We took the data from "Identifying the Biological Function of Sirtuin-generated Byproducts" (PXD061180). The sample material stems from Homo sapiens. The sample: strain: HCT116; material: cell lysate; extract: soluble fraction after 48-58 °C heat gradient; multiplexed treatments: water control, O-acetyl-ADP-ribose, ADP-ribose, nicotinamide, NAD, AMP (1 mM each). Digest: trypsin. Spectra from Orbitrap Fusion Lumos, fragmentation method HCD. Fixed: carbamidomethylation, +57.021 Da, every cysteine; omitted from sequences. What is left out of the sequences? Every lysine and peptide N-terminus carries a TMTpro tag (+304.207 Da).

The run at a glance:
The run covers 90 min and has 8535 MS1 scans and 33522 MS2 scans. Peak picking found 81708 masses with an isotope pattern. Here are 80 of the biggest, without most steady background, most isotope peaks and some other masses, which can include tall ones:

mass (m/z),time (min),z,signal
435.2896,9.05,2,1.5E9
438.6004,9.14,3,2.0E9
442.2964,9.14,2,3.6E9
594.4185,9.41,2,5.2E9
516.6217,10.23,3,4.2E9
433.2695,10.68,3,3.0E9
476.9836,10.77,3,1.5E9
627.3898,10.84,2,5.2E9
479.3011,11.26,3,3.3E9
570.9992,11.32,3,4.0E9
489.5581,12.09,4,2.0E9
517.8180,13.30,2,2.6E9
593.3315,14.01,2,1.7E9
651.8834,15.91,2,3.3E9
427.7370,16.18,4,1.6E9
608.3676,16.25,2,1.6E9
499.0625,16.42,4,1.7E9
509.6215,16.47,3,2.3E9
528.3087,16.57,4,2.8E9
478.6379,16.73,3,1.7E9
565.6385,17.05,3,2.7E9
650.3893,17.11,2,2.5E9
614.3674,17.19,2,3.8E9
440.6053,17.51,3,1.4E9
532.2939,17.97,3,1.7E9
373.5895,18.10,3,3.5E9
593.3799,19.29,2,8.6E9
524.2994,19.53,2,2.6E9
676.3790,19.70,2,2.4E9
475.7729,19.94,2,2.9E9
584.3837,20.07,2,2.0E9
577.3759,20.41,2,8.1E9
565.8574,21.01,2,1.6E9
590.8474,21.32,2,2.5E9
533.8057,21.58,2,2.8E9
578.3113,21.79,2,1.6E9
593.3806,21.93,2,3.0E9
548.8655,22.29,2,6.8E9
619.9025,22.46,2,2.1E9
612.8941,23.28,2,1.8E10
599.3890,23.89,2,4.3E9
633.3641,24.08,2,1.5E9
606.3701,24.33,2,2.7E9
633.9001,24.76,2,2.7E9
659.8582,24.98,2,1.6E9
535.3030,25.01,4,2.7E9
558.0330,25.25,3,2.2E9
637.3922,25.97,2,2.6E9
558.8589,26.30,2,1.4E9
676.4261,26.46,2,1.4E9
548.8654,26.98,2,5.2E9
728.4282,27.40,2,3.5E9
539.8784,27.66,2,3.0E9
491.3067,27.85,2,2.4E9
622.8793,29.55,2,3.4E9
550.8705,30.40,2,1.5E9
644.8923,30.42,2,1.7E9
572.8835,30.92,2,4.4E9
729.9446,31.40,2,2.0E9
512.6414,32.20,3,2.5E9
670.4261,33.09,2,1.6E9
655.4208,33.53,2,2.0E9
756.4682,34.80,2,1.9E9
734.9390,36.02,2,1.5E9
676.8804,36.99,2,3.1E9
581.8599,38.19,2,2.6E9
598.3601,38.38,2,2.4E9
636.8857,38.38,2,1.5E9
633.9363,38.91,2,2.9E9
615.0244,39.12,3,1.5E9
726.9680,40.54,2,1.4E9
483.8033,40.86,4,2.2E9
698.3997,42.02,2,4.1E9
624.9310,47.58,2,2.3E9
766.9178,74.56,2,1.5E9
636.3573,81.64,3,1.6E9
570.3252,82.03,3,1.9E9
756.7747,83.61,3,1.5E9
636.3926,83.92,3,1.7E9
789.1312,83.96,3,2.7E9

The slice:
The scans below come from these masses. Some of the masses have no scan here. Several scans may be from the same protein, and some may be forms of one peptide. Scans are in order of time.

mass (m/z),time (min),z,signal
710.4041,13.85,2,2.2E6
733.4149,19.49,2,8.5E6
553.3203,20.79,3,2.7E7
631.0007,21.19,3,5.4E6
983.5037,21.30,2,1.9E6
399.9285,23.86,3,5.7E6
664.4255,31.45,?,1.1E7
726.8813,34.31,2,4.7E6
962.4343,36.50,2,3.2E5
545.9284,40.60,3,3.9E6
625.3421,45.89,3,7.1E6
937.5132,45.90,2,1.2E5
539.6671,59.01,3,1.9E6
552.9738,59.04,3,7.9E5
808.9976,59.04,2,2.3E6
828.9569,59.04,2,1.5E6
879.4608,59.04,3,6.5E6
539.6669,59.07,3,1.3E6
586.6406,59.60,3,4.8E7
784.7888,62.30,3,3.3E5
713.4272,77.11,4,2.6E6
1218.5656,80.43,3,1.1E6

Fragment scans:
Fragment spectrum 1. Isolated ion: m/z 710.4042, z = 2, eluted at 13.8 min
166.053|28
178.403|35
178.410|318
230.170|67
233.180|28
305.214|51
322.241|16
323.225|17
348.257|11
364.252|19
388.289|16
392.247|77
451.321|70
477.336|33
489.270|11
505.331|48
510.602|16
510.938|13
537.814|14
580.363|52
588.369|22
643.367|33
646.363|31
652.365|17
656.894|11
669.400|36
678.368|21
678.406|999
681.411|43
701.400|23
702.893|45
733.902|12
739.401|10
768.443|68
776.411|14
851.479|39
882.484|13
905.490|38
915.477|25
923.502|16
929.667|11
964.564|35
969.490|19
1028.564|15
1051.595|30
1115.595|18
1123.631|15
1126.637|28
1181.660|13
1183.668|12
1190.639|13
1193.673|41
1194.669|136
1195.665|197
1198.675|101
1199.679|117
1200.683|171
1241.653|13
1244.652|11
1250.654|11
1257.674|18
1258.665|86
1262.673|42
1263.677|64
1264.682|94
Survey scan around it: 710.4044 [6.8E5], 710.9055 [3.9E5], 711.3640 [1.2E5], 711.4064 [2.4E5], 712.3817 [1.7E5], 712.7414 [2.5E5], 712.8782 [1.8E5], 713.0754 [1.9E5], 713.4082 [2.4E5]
Assignment: SLM[Oxidation]STEK
Assignment confidence: 90%
Other candidates: none found
Annotated peaks: 305.21 (whole tag); 364.25 (a1); 392.25 (b1); 451.32 (y1); 477.34 (a2); 505.33 (b2); 580.36 (y2); 588.37 (b3-CH4SO); 652.37 (b3); 678.41 (precursor-CH4SO(2+)); 681.41 (y3); 701.40 (precursor-H2O(2+)); 739.40 (b4); 768.44 (y4); 851.48 (y5-CH4SO); 905.49 (b6-CH4SO); 915.48 (y5); 964.56 (y6-CH4SO); 969.49 (b6); 1028.56 (y6)

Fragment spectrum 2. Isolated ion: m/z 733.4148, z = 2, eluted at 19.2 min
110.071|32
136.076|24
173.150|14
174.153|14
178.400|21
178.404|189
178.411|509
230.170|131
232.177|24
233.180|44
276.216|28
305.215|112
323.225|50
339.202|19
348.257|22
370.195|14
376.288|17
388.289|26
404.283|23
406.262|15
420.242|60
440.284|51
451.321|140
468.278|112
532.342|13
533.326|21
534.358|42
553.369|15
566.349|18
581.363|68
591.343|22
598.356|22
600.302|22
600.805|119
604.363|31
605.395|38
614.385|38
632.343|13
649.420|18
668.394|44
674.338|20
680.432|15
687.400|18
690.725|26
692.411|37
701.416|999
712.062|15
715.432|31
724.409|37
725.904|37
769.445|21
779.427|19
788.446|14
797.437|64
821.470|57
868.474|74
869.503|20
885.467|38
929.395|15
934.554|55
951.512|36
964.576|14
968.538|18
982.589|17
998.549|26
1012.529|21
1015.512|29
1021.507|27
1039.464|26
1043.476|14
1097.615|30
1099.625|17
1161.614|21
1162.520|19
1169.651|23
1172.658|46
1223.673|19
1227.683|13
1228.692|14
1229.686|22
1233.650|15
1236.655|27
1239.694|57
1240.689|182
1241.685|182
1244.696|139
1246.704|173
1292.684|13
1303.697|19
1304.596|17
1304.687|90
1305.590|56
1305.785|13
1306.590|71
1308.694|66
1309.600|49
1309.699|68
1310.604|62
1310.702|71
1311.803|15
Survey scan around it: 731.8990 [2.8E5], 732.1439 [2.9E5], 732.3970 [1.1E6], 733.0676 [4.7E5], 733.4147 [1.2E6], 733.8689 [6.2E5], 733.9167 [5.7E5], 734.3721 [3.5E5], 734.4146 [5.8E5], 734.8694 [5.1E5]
Assignment: YLSEAM[Oxidation]K
Assignment confidence: 70%
Other candidates: something else (30%)
Annotated peaks: 136.08 (immonium Y); 305.22 (whole tag); 440.28 (a1); 451.32 (y1); 468.28 (b1); 534.36 (y2-CH4SO); 553.37 (a2); 581.36 (b2); 598.36 (y2); 605.40 (y3-CH4SO); 668.39 (b3); 701.42 (precursor-CH4SO(2+)); 724.41 (precursor-H2O(2+)); 769.45 (a4); 779.43 (b4-H2O); 797.44 (b4); 821.47 (y5-CH4SO); 868.47 (b5); 885.47 (y5); 934.55 (y6-CH4SO); 951.51 (b6-CH4SO); 998.55 (y6); 1015.51 (b6)

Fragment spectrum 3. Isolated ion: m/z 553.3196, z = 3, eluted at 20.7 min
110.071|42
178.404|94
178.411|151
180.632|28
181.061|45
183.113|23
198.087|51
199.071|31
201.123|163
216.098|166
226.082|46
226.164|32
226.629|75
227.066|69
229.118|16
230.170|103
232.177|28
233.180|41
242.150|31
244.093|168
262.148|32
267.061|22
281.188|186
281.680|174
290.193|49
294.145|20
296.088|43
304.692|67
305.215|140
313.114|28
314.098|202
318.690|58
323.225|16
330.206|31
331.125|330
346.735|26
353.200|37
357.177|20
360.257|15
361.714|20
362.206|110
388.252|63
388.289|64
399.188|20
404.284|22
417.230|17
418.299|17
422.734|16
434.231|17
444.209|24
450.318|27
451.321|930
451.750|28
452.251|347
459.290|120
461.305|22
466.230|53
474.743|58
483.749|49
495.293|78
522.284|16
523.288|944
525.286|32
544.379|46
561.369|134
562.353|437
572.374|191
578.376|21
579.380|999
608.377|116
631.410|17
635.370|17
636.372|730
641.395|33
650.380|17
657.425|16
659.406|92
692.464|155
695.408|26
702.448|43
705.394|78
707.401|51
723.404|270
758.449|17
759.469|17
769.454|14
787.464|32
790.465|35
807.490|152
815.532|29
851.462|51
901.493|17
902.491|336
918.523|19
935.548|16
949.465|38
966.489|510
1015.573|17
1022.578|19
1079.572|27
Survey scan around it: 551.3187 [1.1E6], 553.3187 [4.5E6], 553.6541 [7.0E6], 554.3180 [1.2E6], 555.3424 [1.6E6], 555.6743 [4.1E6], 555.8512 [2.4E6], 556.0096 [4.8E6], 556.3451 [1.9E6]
Assignment: M[Oxidation]ALSQDIQK
Assignment confidence: 99%
Other candidates: none found
Annotated peaks: 183.11 (internal-LS-H2O); 198.09 (internal-SQ-H2O); 201.12 (internal-LS); 216.10 (internal-SQ); 226.16 (y1(2+)); 229.12 (internal-DI); 242.15 (internal-IQ); 244.09 (internal-QD); 281.68 (y2-NH3(2+)); 290.19 (y2(2+)); 305.22 (whole tag); 313.11 (internal-SQD-H2O); 331.13 (internal-SQD); 346.74 (y3(2+)); 357.18 (internal-QDI); 444.21 (internal-LSQD); 451.32 (y1); 452.25 (b1); 459.29 (b2-CH4SO); 495.29 (a2); 523.29 (b2); 561.37 (y2-H2O); 562.35 (y2-NH3); 572.37 (b3-CH4SO); 579.38 (y2); 608.38 (a3); 636.37 (b3); 659.41 (b4-CH4SO); 692.46 (y3); 695.41 (a4); 705.39 (b4-H2O); 723.40 (b4); 787.46 (b5-CH4SO); 790.47 (y4-NH3); 807.49 (y4); 851.46 (b5); 902.49 (b6-CH4SO); 918.52 (y5-NH3); 935.55 (y5); 949.47 (b6-NH3); 966.49 (b6); 1015.57 (b7-CH4SO); 1022.58 (y6); 1079.57 (b7)

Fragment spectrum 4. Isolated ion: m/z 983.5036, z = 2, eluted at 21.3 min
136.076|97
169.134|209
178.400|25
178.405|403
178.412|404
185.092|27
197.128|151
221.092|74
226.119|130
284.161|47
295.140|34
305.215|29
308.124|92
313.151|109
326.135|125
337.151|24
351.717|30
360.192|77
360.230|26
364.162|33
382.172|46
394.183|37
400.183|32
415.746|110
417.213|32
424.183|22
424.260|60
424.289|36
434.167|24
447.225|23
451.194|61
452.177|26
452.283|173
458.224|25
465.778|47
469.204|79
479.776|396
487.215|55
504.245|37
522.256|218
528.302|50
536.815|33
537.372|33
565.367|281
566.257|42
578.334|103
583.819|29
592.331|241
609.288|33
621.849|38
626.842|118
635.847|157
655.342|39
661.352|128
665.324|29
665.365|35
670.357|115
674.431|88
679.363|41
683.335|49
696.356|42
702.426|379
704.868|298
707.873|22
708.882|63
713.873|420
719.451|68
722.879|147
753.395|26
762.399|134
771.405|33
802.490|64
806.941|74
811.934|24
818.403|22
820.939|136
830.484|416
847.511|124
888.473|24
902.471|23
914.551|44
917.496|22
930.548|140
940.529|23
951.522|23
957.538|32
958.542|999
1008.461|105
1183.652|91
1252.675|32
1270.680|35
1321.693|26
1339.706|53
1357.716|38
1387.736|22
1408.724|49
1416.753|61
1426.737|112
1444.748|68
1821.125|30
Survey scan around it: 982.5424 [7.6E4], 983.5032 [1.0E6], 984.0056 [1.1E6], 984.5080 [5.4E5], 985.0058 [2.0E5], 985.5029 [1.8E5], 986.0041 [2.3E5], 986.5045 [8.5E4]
Assignment: FIHQQPQSSSPVYGS
Assignment confidence: 99%
Other candidates: none found
Annotated peaks: 136.08 (immonium Y); 169.13 (internal-PV-CO); 185.09 (internal-SP); 197.13 (internal-PV); 221.09 (internal-YG); 226.12 (internal-QP); 284.16 (internal-SPV); 295.14 (internal-PQS-H2O); 305.22 (whole tag); 308.12 (y3-H2O); 313.15 (internal-PQS); 326.14 (y3); 360.19 (internal-PVY); 394.18 (internal-HQQ); 400.18 (internal-PQSS); 417.21 (internal-PVYG); 424.29 (a1); 447.23 (internal-SPVY); 452.28 (b1); 487.22 (internal-PQSSS); 504.25 (y5-H2O); 522.26 (y5); 537.37 (a2); 565.37 (b2); 583.82 (b7-NH3(2+)); 592.33 (b7(2+)); 609.29 (y6); 626.84 (b8-H2O(2+)); 635.85 (b8(2+)); 670.36 (b9-H2O(2+)); 674.43 (a3); 679.36 (b9(2+)); 702.43 (b3); 713.87 (b10-H2O(2+)); 722.88 (b10(2+)); 762.40 (b11-H2O(2+)); 771.41 (b11(2+)); 802.49 (a4); 811.93 (b12-H2O(2+)); 820.94 (b12(2+)); 830.48 (b4); 902.47 (b13(2+)); 930.55 (a5); 940.53 (b5-H2O); 958.54 (b5); 1008.46 (y10); 1183.65 (b7); 1252.68 (b8-H2O); 1270.68 (b8); 1339.71 (b9-H2O); 1357.72 (b9); 1416.75 (a10); 1426.74 (b10-H2O); 1444.75 (b10)

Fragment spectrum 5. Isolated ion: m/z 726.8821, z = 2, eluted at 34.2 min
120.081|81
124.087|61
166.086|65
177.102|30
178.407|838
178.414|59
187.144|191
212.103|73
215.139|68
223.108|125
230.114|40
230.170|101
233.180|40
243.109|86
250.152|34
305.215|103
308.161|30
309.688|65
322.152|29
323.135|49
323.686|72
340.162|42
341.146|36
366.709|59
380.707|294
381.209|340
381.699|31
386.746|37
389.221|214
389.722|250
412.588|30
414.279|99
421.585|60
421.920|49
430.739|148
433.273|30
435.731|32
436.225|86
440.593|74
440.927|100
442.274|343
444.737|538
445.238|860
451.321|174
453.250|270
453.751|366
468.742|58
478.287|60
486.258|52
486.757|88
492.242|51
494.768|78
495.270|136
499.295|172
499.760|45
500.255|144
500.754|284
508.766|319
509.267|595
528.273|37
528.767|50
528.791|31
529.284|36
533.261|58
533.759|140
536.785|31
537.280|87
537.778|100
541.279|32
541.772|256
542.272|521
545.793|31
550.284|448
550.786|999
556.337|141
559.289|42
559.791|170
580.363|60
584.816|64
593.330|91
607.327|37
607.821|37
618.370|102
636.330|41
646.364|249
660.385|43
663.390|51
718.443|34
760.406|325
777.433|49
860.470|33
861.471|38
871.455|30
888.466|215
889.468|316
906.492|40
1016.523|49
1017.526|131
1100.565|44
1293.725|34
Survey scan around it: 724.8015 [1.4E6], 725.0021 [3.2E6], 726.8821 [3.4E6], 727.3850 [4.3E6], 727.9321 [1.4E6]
Assignment: HGFNQQTLGF
Assignment confidence: 99%
Other candidates: none found
Annotated peaks: 120.08 (immonium F); 166.09 (y1); 223.11 (y2); 305.22 (whole tag); 414.28 (a1); 435.73 (b5-H2O(2+)); 436.23 (b5-NH3(2+)); 442.27 (b1); 444.74 (b5(2+)); 499.30 (b2); 499.76 (b6-H2O(2+)); 500.26 (b6-NH3(2+)); 508.77 (b6(2+)); 550.28 (b7-H2O(2+)); 559.29 (b7(2+)); 618.37 (a3); 646.36 (b3); 760.41 (b4); 860.47 (a5); 888.47 (b5); 1016.52 (b6)

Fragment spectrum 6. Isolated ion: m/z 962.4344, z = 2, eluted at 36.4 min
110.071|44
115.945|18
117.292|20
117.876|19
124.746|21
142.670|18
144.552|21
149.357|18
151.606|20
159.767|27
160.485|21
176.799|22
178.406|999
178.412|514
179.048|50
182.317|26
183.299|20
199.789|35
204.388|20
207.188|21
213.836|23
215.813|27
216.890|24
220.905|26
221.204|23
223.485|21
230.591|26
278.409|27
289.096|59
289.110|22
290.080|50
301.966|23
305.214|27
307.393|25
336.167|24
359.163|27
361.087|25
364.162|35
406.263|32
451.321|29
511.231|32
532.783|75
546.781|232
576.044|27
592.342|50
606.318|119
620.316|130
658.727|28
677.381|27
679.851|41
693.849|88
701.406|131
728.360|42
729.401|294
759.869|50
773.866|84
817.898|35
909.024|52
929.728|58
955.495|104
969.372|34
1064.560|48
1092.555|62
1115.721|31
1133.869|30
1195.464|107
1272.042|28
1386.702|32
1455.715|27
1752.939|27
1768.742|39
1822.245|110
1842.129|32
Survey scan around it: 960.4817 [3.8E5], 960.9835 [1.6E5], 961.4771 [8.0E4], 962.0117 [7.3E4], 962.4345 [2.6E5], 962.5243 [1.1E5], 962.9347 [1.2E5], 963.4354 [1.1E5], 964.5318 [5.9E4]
Assignment: TWHPEHFFCAQC
Assignment confidence: 99%
Other candidates: none found
Annotated peaks: 110.07 (immonium H); 179.05 (y1); 289.10 (y2-H2O); 290.08 (y2-NH3); 305.21 (whole tag); 364.16 (internal-HPE); 406.26 (b1); 511.23 (internal-PEHF); 546.78 (b6(2+)); 592.34 (b2); 620.32 (b7(2+)); 693.85 (b8(2+)); 701.41 (a3); 729.40 (b3); 773.87 (b9(2+)); 955.50 (b5); 969.37 (y7); 1064.56 (a6); 1092.56 (b6); 1195.46 (y9); 1386.70 (b8)

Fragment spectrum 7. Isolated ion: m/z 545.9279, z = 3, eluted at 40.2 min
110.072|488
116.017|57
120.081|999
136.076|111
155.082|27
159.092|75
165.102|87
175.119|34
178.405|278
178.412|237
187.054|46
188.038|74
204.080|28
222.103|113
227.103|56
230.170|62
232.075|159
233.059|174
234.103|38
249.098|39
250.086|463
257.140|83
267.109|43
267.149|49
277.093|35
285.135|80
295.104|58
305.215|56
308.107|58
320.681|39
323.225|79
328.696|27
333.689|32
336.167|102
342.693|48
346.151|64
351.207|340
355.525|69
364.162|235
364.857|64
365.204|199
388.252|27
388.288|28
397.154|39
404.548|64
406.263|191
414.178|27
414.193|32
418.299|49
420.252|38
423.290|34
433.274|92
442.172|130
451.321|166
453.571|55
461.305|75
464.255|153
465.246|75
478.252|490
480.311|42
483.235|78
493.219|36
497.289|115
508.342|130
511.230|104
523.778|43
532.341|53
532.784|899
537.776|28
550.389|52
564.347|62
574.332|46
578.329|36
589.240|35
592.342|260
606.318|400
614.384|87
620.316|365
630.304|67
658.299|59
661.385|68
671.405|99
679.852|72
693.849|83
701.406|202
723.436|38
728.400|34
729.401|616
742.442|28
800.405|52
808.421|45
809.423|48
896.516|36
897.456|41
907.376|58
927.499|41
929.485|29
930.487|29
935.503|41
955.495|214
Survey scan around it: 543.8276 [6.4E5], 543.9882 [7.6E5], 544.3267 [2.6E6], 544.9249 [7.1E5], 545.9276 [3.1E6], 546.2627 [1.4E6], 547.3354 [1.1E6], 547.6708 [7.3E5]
Compared with scan 6, the neutral mass is about 288.09 Da lighter. Recurring here: that scan's b1, b2, b3, b5, b7(2+) and b8(2+). Moved by the same mass: that scan's y9 to 907.38 (y7 here).
Assignment: TWHPEHFFCA
Assignment confidence: 98%
Other candidates: none found
Annotated peaks: 110.07 (immonium H); 120.08 (immonium F); 159.09 (immonium W); 227.10 (internal-PE); 232.08 (y2-H2O); 249.10 (internal-EH-H2O); 250.09 (y2); 257.14 (internal-HF-CO); 267.11 (internal-EH); 285.14 (internal-HF); 305.22 (whole tag); 308.11 (internal-FC); 346.15 (internal-HPE-H2O); 364.16 (internal-HPE); 365.20 (b3(2+)); 397.15 (y3); 406.26 (b1); 414.18 (internal-EHF); 478.25 (b5(2+)); 511.23 (internal-PEHF); 537.78 (b6-H2O(2+)); 564.35 (a2); 574.33 (b2-H2O); 592.34 (b2); 620.32 (b7(2+)); 658.30 (internal-PEHFF); 693.85 (b8(2+)); 701.41 (a3); 729.40 (b3); 907.38 (y7); 927.50 (a5); 955.50 (b5)

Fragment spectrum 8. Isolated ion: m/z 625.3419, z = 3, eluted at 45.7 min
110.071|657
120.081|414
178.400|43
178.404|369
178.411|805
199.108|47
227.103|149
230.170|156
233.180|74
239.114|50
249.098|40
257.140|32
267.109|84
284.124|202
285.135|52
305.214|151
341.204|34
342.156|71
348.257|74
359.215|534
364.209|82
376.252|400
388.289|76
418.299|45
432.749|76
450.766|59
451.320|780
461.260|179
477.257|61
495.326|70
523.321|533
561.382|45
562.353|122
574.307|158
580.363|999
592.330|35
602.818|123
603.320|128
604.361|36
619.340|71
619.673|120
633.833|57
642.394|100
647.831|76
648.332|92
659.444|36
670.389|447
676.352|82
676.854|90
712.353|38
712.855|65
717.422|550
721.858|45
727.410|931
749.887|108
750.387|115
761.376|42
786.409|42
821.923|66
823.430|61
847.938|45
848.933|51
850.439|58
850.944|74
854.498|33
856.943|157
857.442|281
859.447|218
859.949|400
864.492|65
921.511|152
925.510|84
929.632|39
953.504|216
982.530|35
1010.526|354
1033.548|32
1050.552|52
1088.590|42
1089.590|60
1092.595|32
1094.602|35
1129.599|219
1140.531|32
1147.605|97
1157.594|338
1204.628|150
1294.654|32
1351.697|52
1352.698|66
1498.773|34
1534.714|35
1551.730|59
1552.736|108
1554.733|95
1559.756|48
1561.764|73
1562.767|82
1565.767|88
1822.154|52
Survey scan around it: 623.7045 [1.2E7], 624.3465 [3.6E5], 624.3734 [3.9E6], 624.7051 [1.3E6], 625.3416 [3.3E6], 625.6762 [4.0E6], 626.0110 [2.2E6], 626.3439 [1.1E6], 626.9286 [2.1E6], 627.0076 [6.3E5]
Assignment: AFFGPEGFHEK
Assignment confidence: 99%
Other candidates: none found
Annotated peaks: 110.07 (immonium H); 120.08 (immonium F); 199.11 (internal-PE-CO); 227.10 (internal-PE); 239.11 (internal-HE-CO); 249.10 (internal-HE-H2O); 257.14 (internal-FH-CO); 267.11 (internal-HE); 284.12 (internal-GPE); 285.14 (internal-FH); 305.21 (whole tag); 342.16 (internal-GFH); 348.26 (a1); 359.22 (y3(2+)); 376.25 (b1); 432.75 (y4(2+)); 451.32 (y1); 461.26 (y5(2+)); 495.33 (a2); 523.32 (b2); 562.35 (y2-H2O); 574.31 (y7(2+)); 580.36 (y2); 602.82 (y8(2+)); 603.32 (y8(2+) iso1); 619.34 (precursor-H2O(3+)); 619.67 (precursor-H2O(3+) iso1); 642.39 (a3); 647.83 (b9(2+)); 648.33 (b9(2+) iso1); 670.39 (b3); 676.35 (y9(2+)); 676.85 (y9(2+) iso1); 712.35 (b10(2+)); 712.86 (b10(2+) iso1); 717.42 (y3); 727.41 (b4); 749.89 (y10(2+)); 750.39 (y10(2+) iso1); 864.49 (y4); 921.51 (y5); 925.51 (a6); 953.50 (b6); 982.53 (a7); 1010.53 (b7); 1050.55 (y6); 1129.60 (y7-H2O); 1147.61 (y7); 1157.59 (b8); 1204.63 (y8); 1294.65 (b9); 1351.70 (y9); 1352.70 (y9 iso1); 1498.77 (y10)

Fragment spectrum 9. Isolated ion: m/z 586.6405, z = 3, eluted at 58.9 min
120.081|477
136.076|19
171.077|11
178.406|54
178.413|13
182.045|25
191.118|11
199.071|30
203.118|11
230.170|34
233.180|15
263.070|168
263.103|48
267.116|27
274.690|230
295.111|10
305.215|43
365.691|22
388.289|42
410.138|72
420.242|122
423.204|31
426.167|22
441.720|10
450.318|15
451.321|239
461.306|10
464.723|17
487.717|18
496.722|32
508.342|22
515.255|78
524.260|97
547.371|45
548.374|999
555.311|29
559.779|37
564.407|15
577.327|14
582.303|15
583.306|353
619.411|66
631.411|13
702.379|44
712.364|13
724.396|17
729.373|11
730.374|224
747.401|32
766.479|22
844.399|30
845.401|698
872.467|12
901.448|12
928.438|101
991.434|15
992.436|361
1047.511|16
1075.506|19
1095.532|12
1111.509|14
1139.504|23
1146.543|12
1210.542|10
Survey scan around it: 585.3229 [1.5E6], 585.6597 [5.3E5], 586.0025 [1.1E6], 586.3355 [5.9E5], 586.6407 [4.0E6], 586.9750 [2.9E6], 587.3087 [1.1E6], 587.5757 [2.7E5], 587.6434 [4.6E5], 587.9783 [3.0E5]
Assignment: DYFDM[Oxidation]FAPK
Assignment confidence: 99%
Other candidates: none found
Annotated peaks: 120.08 (immonium F); 136.08 (immonium Y); 263.07 (internal-DM[Oxidation]); 263.10 (internal-FD); 267.12 (internal-M[Oxidation]F-CO); 274.69 (y2(2+)); 295.11 (internal-M[Oxidation]F); 305.22 (whole tag); 410.14 (internal-FDM[Oxidation]); 420.24 (b1); 426.17 (internal-YFD); 451.32 (y1); 548.37 (y2); 555.31 (a2); 583.31 (b2); 619.41 (y3); 702.38 (a3); 712.36 (b3-H2O); 730.37 (b3); 766.48 (y4); 845.40 (b4); 928.44 (b5-CH4SO); 992.44 (b5); 1075.51 (b6-CH4SO); 1111.51 (a6); 1139.50 (b6); 1146.54 (b7-CH4SO); 1210.54 (b7)

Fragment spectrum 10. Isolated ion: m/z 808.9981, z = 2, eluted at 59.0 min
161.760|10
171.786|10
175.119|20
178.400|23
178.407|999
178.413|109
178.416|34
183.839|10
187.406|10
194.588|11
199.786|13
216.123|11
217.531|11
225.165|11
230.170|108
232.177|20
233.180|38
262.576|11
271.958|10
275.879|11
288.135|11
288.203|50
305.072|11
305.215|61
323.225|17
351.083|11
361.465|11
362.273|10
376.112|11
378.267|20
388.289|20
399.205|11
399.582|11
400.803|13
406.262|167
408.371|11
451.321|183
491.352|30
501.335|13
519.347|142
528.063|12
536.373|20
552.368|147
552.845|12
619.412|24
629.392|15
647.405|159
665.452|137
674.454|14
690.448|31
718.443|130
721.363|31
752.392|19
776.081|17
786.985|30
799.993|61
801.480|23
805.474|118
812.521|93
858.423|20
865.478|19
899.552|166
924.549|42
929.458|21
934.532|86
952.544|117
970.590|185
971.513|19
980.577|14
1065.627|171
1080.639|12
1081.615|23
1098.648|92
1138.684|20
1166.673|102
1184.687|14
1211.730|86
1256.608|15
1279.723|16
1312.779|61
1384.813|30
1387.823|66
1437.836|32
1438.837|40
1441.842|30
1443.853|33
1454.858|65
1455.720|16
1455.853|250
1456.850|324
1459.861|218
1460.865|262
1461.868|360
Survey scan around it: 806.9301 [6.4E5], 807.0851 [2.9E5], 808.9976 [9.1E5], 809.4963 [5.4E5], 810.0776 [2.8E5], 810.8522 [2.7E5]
Assignment: TLQASFLTK
Assignment confidence: 99%
Other candidates: none found
Annotated peaks: 305.22 (whole tag); 378.27 (a1); 406.26 (b1); 451.32 (y1); 491.35 (a2); 501.34 (b2-H2O); 519.35 (b2); 552.37 (y2); 619.41 (a3); 629.39 (b3-H2O); 647.41 (b3); 665.45 (y3); 690.45 (a4); 718.44 (b4); 799.99 (precursor-H2O(2+)); 805.47 (b5); 812.52 (y4); 899.55 (y5); 924.55 (a6); 934.53 (b6-H2O); 952.54 (b6); 970.59 (y6); 1065.63 (b7); 1080.64 (y7-H2O); 1081.62 (y7-NH3); 1098.65 (y7); 1138.68 (a8); 1166.67 (b8); 1211.73 (y8)

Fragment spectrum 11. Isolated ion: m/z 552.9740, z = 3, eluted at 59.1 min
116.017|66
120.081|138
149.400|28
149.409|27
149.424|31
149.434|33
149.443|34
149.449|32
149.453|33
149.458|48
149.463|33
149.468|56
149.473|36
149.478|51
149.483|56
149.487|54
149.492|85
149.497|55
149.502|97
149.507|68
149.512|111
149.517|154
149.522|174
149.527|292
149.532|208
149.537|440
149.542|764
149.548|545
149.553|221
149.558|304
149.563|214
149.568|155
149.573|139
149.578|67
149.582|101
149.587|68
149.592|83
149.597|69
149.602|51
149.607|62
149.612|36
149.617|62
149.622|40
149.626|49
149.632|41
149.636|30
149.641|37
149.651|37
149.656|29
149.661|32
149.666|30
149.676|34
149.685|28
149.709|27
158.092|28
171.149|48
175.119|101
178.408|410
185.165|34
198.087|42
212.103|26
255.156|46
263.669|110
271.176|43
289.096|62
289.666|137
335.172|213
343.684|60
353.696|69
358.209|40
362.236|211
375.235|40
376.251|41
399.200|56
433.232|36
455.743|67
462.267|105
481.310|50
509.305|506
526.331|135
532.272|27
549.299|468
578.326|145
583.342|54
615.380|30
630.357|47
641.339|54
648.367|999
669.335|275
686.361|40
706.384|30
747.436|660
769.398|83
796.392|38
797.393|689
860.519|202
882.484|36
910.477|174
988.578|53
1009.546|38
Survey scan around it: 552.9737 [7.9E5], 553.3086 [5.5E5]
Assignment: GFCQLVVSSSLR
Assignment confidence: 99%
Other candidates: none found
Annotated peaks: 120.08 (immonium F); 158.09 (y1-NH3); 175.12 (y1); 271.18 (y2-NH3); 358.21 (y3-NH3); 362.24 (b1); 375.24 (y3); 462.27 (y4); 481.31 (a2); 509.31 (b2); 532.27 (y5-NH3); 549.30 (y5); 630.36 (y6-H2O); 641.34 (a3); 648.37 (y6); 669.34 (b3); 747.44 (y7); 769.40 (a4); 797.39 (b4); 860.52 (y8); 882.48 (a5); 910.48 (b5); 988.58 (y9); 1009.55 (b6)

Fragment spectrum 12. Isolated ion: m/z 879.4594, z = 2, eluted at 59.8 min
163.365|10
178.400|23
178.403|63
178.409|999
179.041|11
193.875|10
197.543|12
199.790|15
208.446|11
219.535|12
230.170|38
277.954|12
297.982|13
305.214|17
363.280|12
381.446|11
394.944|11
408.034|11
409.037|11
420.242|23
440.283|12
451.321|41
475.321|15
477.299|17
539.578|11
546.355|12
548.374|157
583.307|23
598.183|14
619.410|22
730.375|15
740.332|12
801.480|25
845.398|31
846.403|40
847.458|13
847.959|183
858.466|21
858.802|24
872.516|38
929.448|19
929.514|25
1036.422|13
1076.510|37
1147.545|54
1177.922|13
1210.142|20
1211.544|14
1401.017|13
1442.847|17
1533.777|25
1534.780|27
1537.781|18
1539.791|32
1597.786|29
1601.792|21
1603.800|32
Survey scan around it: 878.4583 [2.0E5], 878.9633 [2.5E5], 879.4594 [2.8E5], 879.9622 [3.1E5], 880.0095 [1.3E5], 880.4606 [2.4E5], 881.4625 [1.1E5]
Same neutral mass as scan 9, in a different charge state. Recurring here: that scan's b1, b2, b3, b4, y1, y2 and y3.
Assignment: DYFDM[Oxidation]FAPK
Assignment confidence: 90%
Other candidates: none found
Annotated peaks: 305.21 (whole tag); 420.24 (b1); 451.32 (y1); 548.37 (y2); 583.31 (b2); 619.41 (y3); 730.38 (b3); 845.40 (b4); 847.46 (precursor-CH4SO(2+))

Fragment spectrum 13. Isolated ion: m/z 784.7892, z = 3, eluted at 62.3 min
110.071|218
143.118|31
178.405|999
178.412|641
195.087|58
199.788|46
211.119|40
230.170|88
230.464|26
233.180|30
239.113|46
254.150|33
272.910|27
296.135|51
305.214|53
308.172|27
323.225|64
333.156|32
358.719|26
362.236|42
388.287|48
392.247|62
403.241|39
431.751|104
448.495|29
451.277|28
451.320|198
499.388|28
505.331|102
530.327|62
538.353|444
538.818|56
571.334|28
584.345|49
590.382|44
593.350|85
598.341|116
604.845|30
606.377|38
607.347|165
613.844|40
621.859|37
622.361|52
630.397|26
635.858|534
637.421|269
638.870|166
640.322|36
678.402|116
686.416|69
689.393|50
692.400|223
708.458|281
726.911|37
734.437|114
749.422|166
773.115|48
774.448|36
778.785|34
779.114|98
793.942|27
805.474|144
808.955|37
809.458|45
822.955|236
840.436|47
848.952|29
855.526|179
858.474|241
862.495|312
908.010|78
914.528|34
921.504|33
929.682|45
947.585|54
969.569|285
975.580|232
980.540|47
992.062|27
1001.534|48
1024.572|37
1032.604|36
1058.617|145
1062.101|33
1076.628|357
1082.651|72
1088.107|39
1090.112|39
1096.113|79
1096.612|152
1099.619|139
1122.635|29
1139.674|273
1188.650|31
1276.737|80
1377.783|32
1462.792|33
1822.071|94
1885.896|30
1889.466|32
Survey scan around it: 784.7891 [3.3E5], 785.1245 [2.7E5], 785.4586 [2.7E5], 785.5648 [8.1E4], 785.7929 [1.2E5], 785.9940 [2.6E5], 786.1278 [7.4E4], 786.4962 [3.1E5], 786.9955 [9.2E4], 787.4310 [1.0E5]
Assignment: SITQAGLTHGINFAVSK
Assignment confidence: 99%
Other candidates: none found
Annotated peaks: 110.07 (immonium H); 195.09 (internal-HG); 211.12 (internal-TH-CO); 239.11 (internal-TH); 296.14 (internal-THG); 305.21 (whole tag); 308.17 (internal-HGI); 333.16 (internal-NFA); 392.25 (b1); 451.32 (y1); 505.33 (b2); 538.35 (y2); 598.34 (b9-H2O(2+)); 606.38 (b3); 607.35 (b9(2+)); 635.86 (b10(2+)); 637.42 (y3); 638.87 (y9(2+)); 689.39 (y10(2+)); 692.40 (b11(2+)); 708.46 (y4); 734.44 (b4); 749.42 (b12(2+)); 774.45 (y12(2+)); 778.79 (precursor-H2O(3+)); 779.11 (precursor-NH3(3+)); 805.47 (b5); 822.96 (b13(2+)); 855.53 (y5); 858.47 (b14(2+)); 862.50 (b6); 908.01 (b15(2+)); 947.59 (a7); 969.57 (y6); 975.58 (b7); 1058.62 (b8-H2O); 1076.63 (b8); 1082.65 (y7); 1139.67 (y8); 1276.74 (y9); 1377.78 (y10)

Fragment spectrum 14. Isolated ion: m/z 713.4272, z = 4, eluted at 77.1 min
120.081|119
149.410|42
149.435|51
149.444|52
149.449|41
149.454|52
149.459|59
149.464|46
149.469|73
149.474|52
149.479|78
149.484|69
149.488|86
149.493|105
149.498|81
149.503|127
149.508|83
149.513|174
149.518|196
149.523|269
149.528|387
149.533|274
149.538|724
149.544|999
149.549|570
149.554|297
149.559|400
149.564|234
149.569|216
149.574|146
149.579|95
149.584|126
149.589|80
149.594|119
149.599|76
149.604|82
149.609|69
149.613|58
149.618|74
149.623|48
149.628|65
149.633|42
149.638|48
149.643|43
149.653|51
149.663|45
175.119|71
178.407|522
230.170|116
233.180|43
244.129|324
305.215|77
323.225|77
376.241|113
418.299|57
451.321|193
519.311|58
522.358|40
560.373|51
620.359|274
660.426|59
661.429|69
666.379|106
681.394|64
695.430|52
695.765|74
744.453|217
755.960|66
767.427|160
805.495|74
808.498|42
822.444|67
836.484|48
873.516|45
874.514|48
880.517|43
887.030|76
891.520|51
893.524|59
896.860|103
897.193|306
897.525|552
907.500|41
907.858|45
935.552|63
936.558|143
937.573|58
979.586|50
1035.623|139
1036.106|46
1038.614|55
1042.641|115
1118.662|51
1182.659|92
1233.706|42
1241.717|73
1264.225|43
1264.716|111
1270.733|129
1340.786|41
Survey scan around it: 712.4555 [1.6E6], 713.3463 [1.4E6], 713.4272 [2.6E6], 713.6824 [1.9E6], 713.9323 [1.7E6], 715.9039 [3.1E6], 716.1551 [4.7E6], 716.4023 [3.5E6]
Assignment: SIDFPLTKVYVVEGSKR
Assignment confidence: 90%
Other candidates: none found
Annotated peaks: 120.08 (immonium F); 175.12 (y1); 305.22 (whole tag); 376.24 (y4(2+)); 620.36 (b3); 695.43 (y13(3+)); 695.77 (y13(3+) iso1); 744.45 (y14(3+)); 755.96 (b8(2+)); 767.43 (b4); 805.50 (b9(2+)); 880.52 (y5); 887.03 (b10(2+)); 936.56 (b11(2+)); 937.57 (y11(2+)); 979.59 (y6); 1042.64 (y13(2+)); 1241.72 (y8); 1340.79 (y9)

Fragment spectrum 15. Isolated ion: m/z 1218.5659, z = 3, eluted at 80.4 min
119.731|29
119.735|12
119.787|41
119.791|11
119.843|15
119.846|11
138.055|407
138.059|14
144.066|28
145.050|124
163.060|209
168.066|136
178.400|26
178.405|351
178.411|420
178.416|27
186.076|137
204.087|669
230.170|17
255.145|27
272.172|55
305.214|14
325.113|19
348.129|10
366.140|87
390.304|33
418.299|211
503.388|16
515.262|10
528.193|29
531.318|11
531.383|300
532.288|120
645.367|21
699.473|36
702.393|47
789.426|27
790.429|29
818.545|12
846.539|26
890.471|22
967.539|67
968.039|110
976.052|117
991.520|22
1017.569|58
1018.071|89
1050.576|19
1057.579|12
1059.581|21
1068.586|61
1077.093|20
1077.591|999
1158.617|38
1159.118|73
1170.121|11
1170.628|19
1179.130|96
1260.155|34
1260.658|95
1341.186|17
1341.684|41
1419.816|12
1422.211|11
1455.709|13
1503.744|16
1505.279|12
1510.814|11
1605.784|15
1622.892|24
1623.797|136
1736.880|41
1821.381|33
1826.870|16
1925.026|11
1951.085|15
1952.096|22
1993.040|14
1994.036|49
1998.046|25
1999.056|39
Assignment: LLPAFN[Glycan:HexNAc2Hex8]TTSGLPYPR
Assignment confidence: 90%
Other candidates: none found
Annotated peaks: 138.06 (ox HexNAc fragment); 144.07 (ox HexNAc fragment); 168.07 (ox HexNAc-2H2O); 186.08 (ox HexNAc-H2O); 204.09 (ox HexNAc); 255.15 (y2-NH3); 272.17 (y2); 305.21 (whole tag); 366.14 (ox HexHexNAc); 390.30 (a1); 418.30 (b1); 503.39 (a2); 515.26 (y4-NH3); 528.19 (ox Hex2HexNAc); 531.38 (b2); 532.29 (y4); 645.37 (y5); 699.47 (b4); 702.39 (y6); 789.43 (y7); 818.55 (a5); 846.54 (b5); 890.47 (y8); 976.05 (Y0(2+)); 991.52 (y9); 1077.59 (Y1(2+)); 1179.13 (Y2(2+)); 1260.16 (Y3(2+)); 1260.66 (Y3(2+) iso1); 1341.19 (Y4(2+)); 1341.68 (Y4(2+) iso1); 1419.82 (b11); 1422.21 (Y5(2+)); 1951.09 (Y0); 1952.10 (Y0 iso1)

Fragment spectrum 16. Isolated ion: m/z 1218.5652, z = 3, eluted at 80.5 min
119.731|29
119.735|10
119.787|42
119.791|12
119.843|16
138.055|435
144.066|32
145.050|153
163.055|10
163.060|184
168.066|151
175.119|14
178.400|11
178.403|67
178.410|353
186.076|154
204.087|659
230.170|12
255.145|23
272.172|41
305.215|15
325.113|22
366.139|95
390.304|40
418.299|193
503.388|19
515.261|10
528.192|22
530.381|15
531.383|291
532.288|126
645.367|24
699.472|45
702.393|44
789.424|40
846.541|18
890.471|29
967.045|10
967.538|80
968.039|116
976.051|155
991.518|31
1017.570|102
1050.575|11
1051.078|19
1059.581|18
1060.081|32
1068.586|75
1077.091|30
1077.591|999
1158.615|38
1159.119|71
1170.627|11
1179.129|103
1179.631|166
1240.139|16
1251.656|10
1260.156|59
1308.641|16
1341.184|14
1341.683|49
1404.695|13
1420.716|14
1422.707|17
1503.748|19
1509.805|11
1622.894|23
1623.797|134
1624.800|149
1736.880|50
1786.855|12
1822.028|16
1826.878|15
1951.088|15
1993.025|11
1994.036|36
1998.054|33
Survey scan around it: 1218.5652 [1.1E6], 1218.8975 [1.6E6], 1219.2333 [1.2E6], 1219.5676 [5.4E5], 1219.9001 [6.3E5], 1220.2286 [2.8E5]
Assignment: LLPAFN[Glycan:HexNAc2Hex8]TTSGLPYPR
Assignment confidence: 90%
Other candidates: none found
Annotated peaks: 138.06 (ox HexNAc fragment); 144.07 (ox HexNAc fragment); 168.07 (ox HexNAc-2H2O); 175.12 (y1); 186.08 (ox HexNAc-H2O); 204.09 (ox HexNAc); 255.15 (y2-NH3); 272.17 (y2); 305.22 (whole tag); 366.14 (ox HexHexNAc); 390.30 (a1); 418.30 (b1); 503.39 (a2); 515.26 (y4-NH3); 528.19 (ox Hex2HexNAc); 531.38 (b2); 532.29 (y4); 645.37 (y5); 699.47 (b4); 702.39 (y6); 789.42 (y7); 846.54 (b5); 890.47 (y8); 976.05 (Y0(2+)); 991.52 (y9); 1077.59 (Y1(2+)); 1179.13 (Y2(2+)); 1179.63 (Y2(2+) iso1); 1260.16 (Y3(2+)); 1341.18 (Y4(2+)); 1420.72 (y13); 1951.09 (Y0)

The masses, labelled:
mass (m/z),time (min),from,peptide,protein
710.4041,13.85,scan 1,SLM[Oxidation]STEK,SLC12A7
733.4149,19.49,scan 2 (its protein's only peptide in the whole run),YLSEAM[Oxidation]K (uncertain),"NRBF2, if the peptide is right (rests on one peptide)"
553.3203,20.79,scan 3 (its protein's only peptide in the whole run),M[Oxidation]ALSQDIQK,CAPRIN1 (rests on one peptide)
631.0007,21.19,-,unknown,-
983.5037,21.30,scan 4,FIHQQPQSSSPVYGS,PXN
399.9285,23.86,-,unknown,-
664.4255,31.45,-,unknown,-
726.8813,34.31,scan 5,HGFNQQTLGF,ZMPSTE24
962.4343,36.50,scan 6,TWHPEHFFCAQC,PXN
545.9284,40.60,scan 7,TWHPEHFFCA,PXN
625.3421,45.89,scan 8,AFFGPEGFHEK,PXN
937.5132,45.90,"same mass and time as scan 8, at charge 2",AFFGPEGFHEK,PXN
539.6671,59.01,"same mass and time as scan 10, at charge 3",TLQASFLTK,RAB21
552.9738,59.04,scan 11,GFCQLVVSSSLR,SLC12A7
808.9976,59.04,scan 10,TLQASFLTK,RAB21
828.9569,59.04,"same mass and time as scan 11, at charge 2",GFCQLVVSSSLR,SLC12A7
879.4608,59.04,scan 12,DYFDM[Oxidation]FAPK,PXN
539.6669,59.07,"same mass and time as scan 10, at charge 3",TLQASFLTK,RAB21
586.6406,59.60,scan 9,DYFDM[Oxidation]FAPK,PXN
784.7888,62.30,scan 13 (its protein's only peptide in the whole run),SITQAGLTHGINFAVSK,INPP5F (rests on one peptide)
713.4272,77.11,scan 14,SIDFPLTKVYVVEGSKR,ZMPSTE24
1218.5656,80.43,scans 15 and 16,LLPAFN[Glycan:HexNAc2Hex8]TTSGLPYPR,EDEM3

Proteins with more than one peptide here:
- Scans 1 and 11: 2 peptides of Solute carrier family 12 member 7 (SLC12A7, Q9Y666). These scans cover residues 751-757 and 760-771 of its 1083 residues.
- Scans 4, 6, 7, 8, 9 and 12: 5 peptides of Paxillin (PXN, P49023). These scans cover residues 76-90, 435-446, 448-458 and 467-475 of its 591 residues.
- Scans 5 and 14: 2 peptides of CAAX prenyl protease 1 homolog (ZMPSTE24, O75844). These scans cover residues 153-162 and 244-260 of its 475 residues.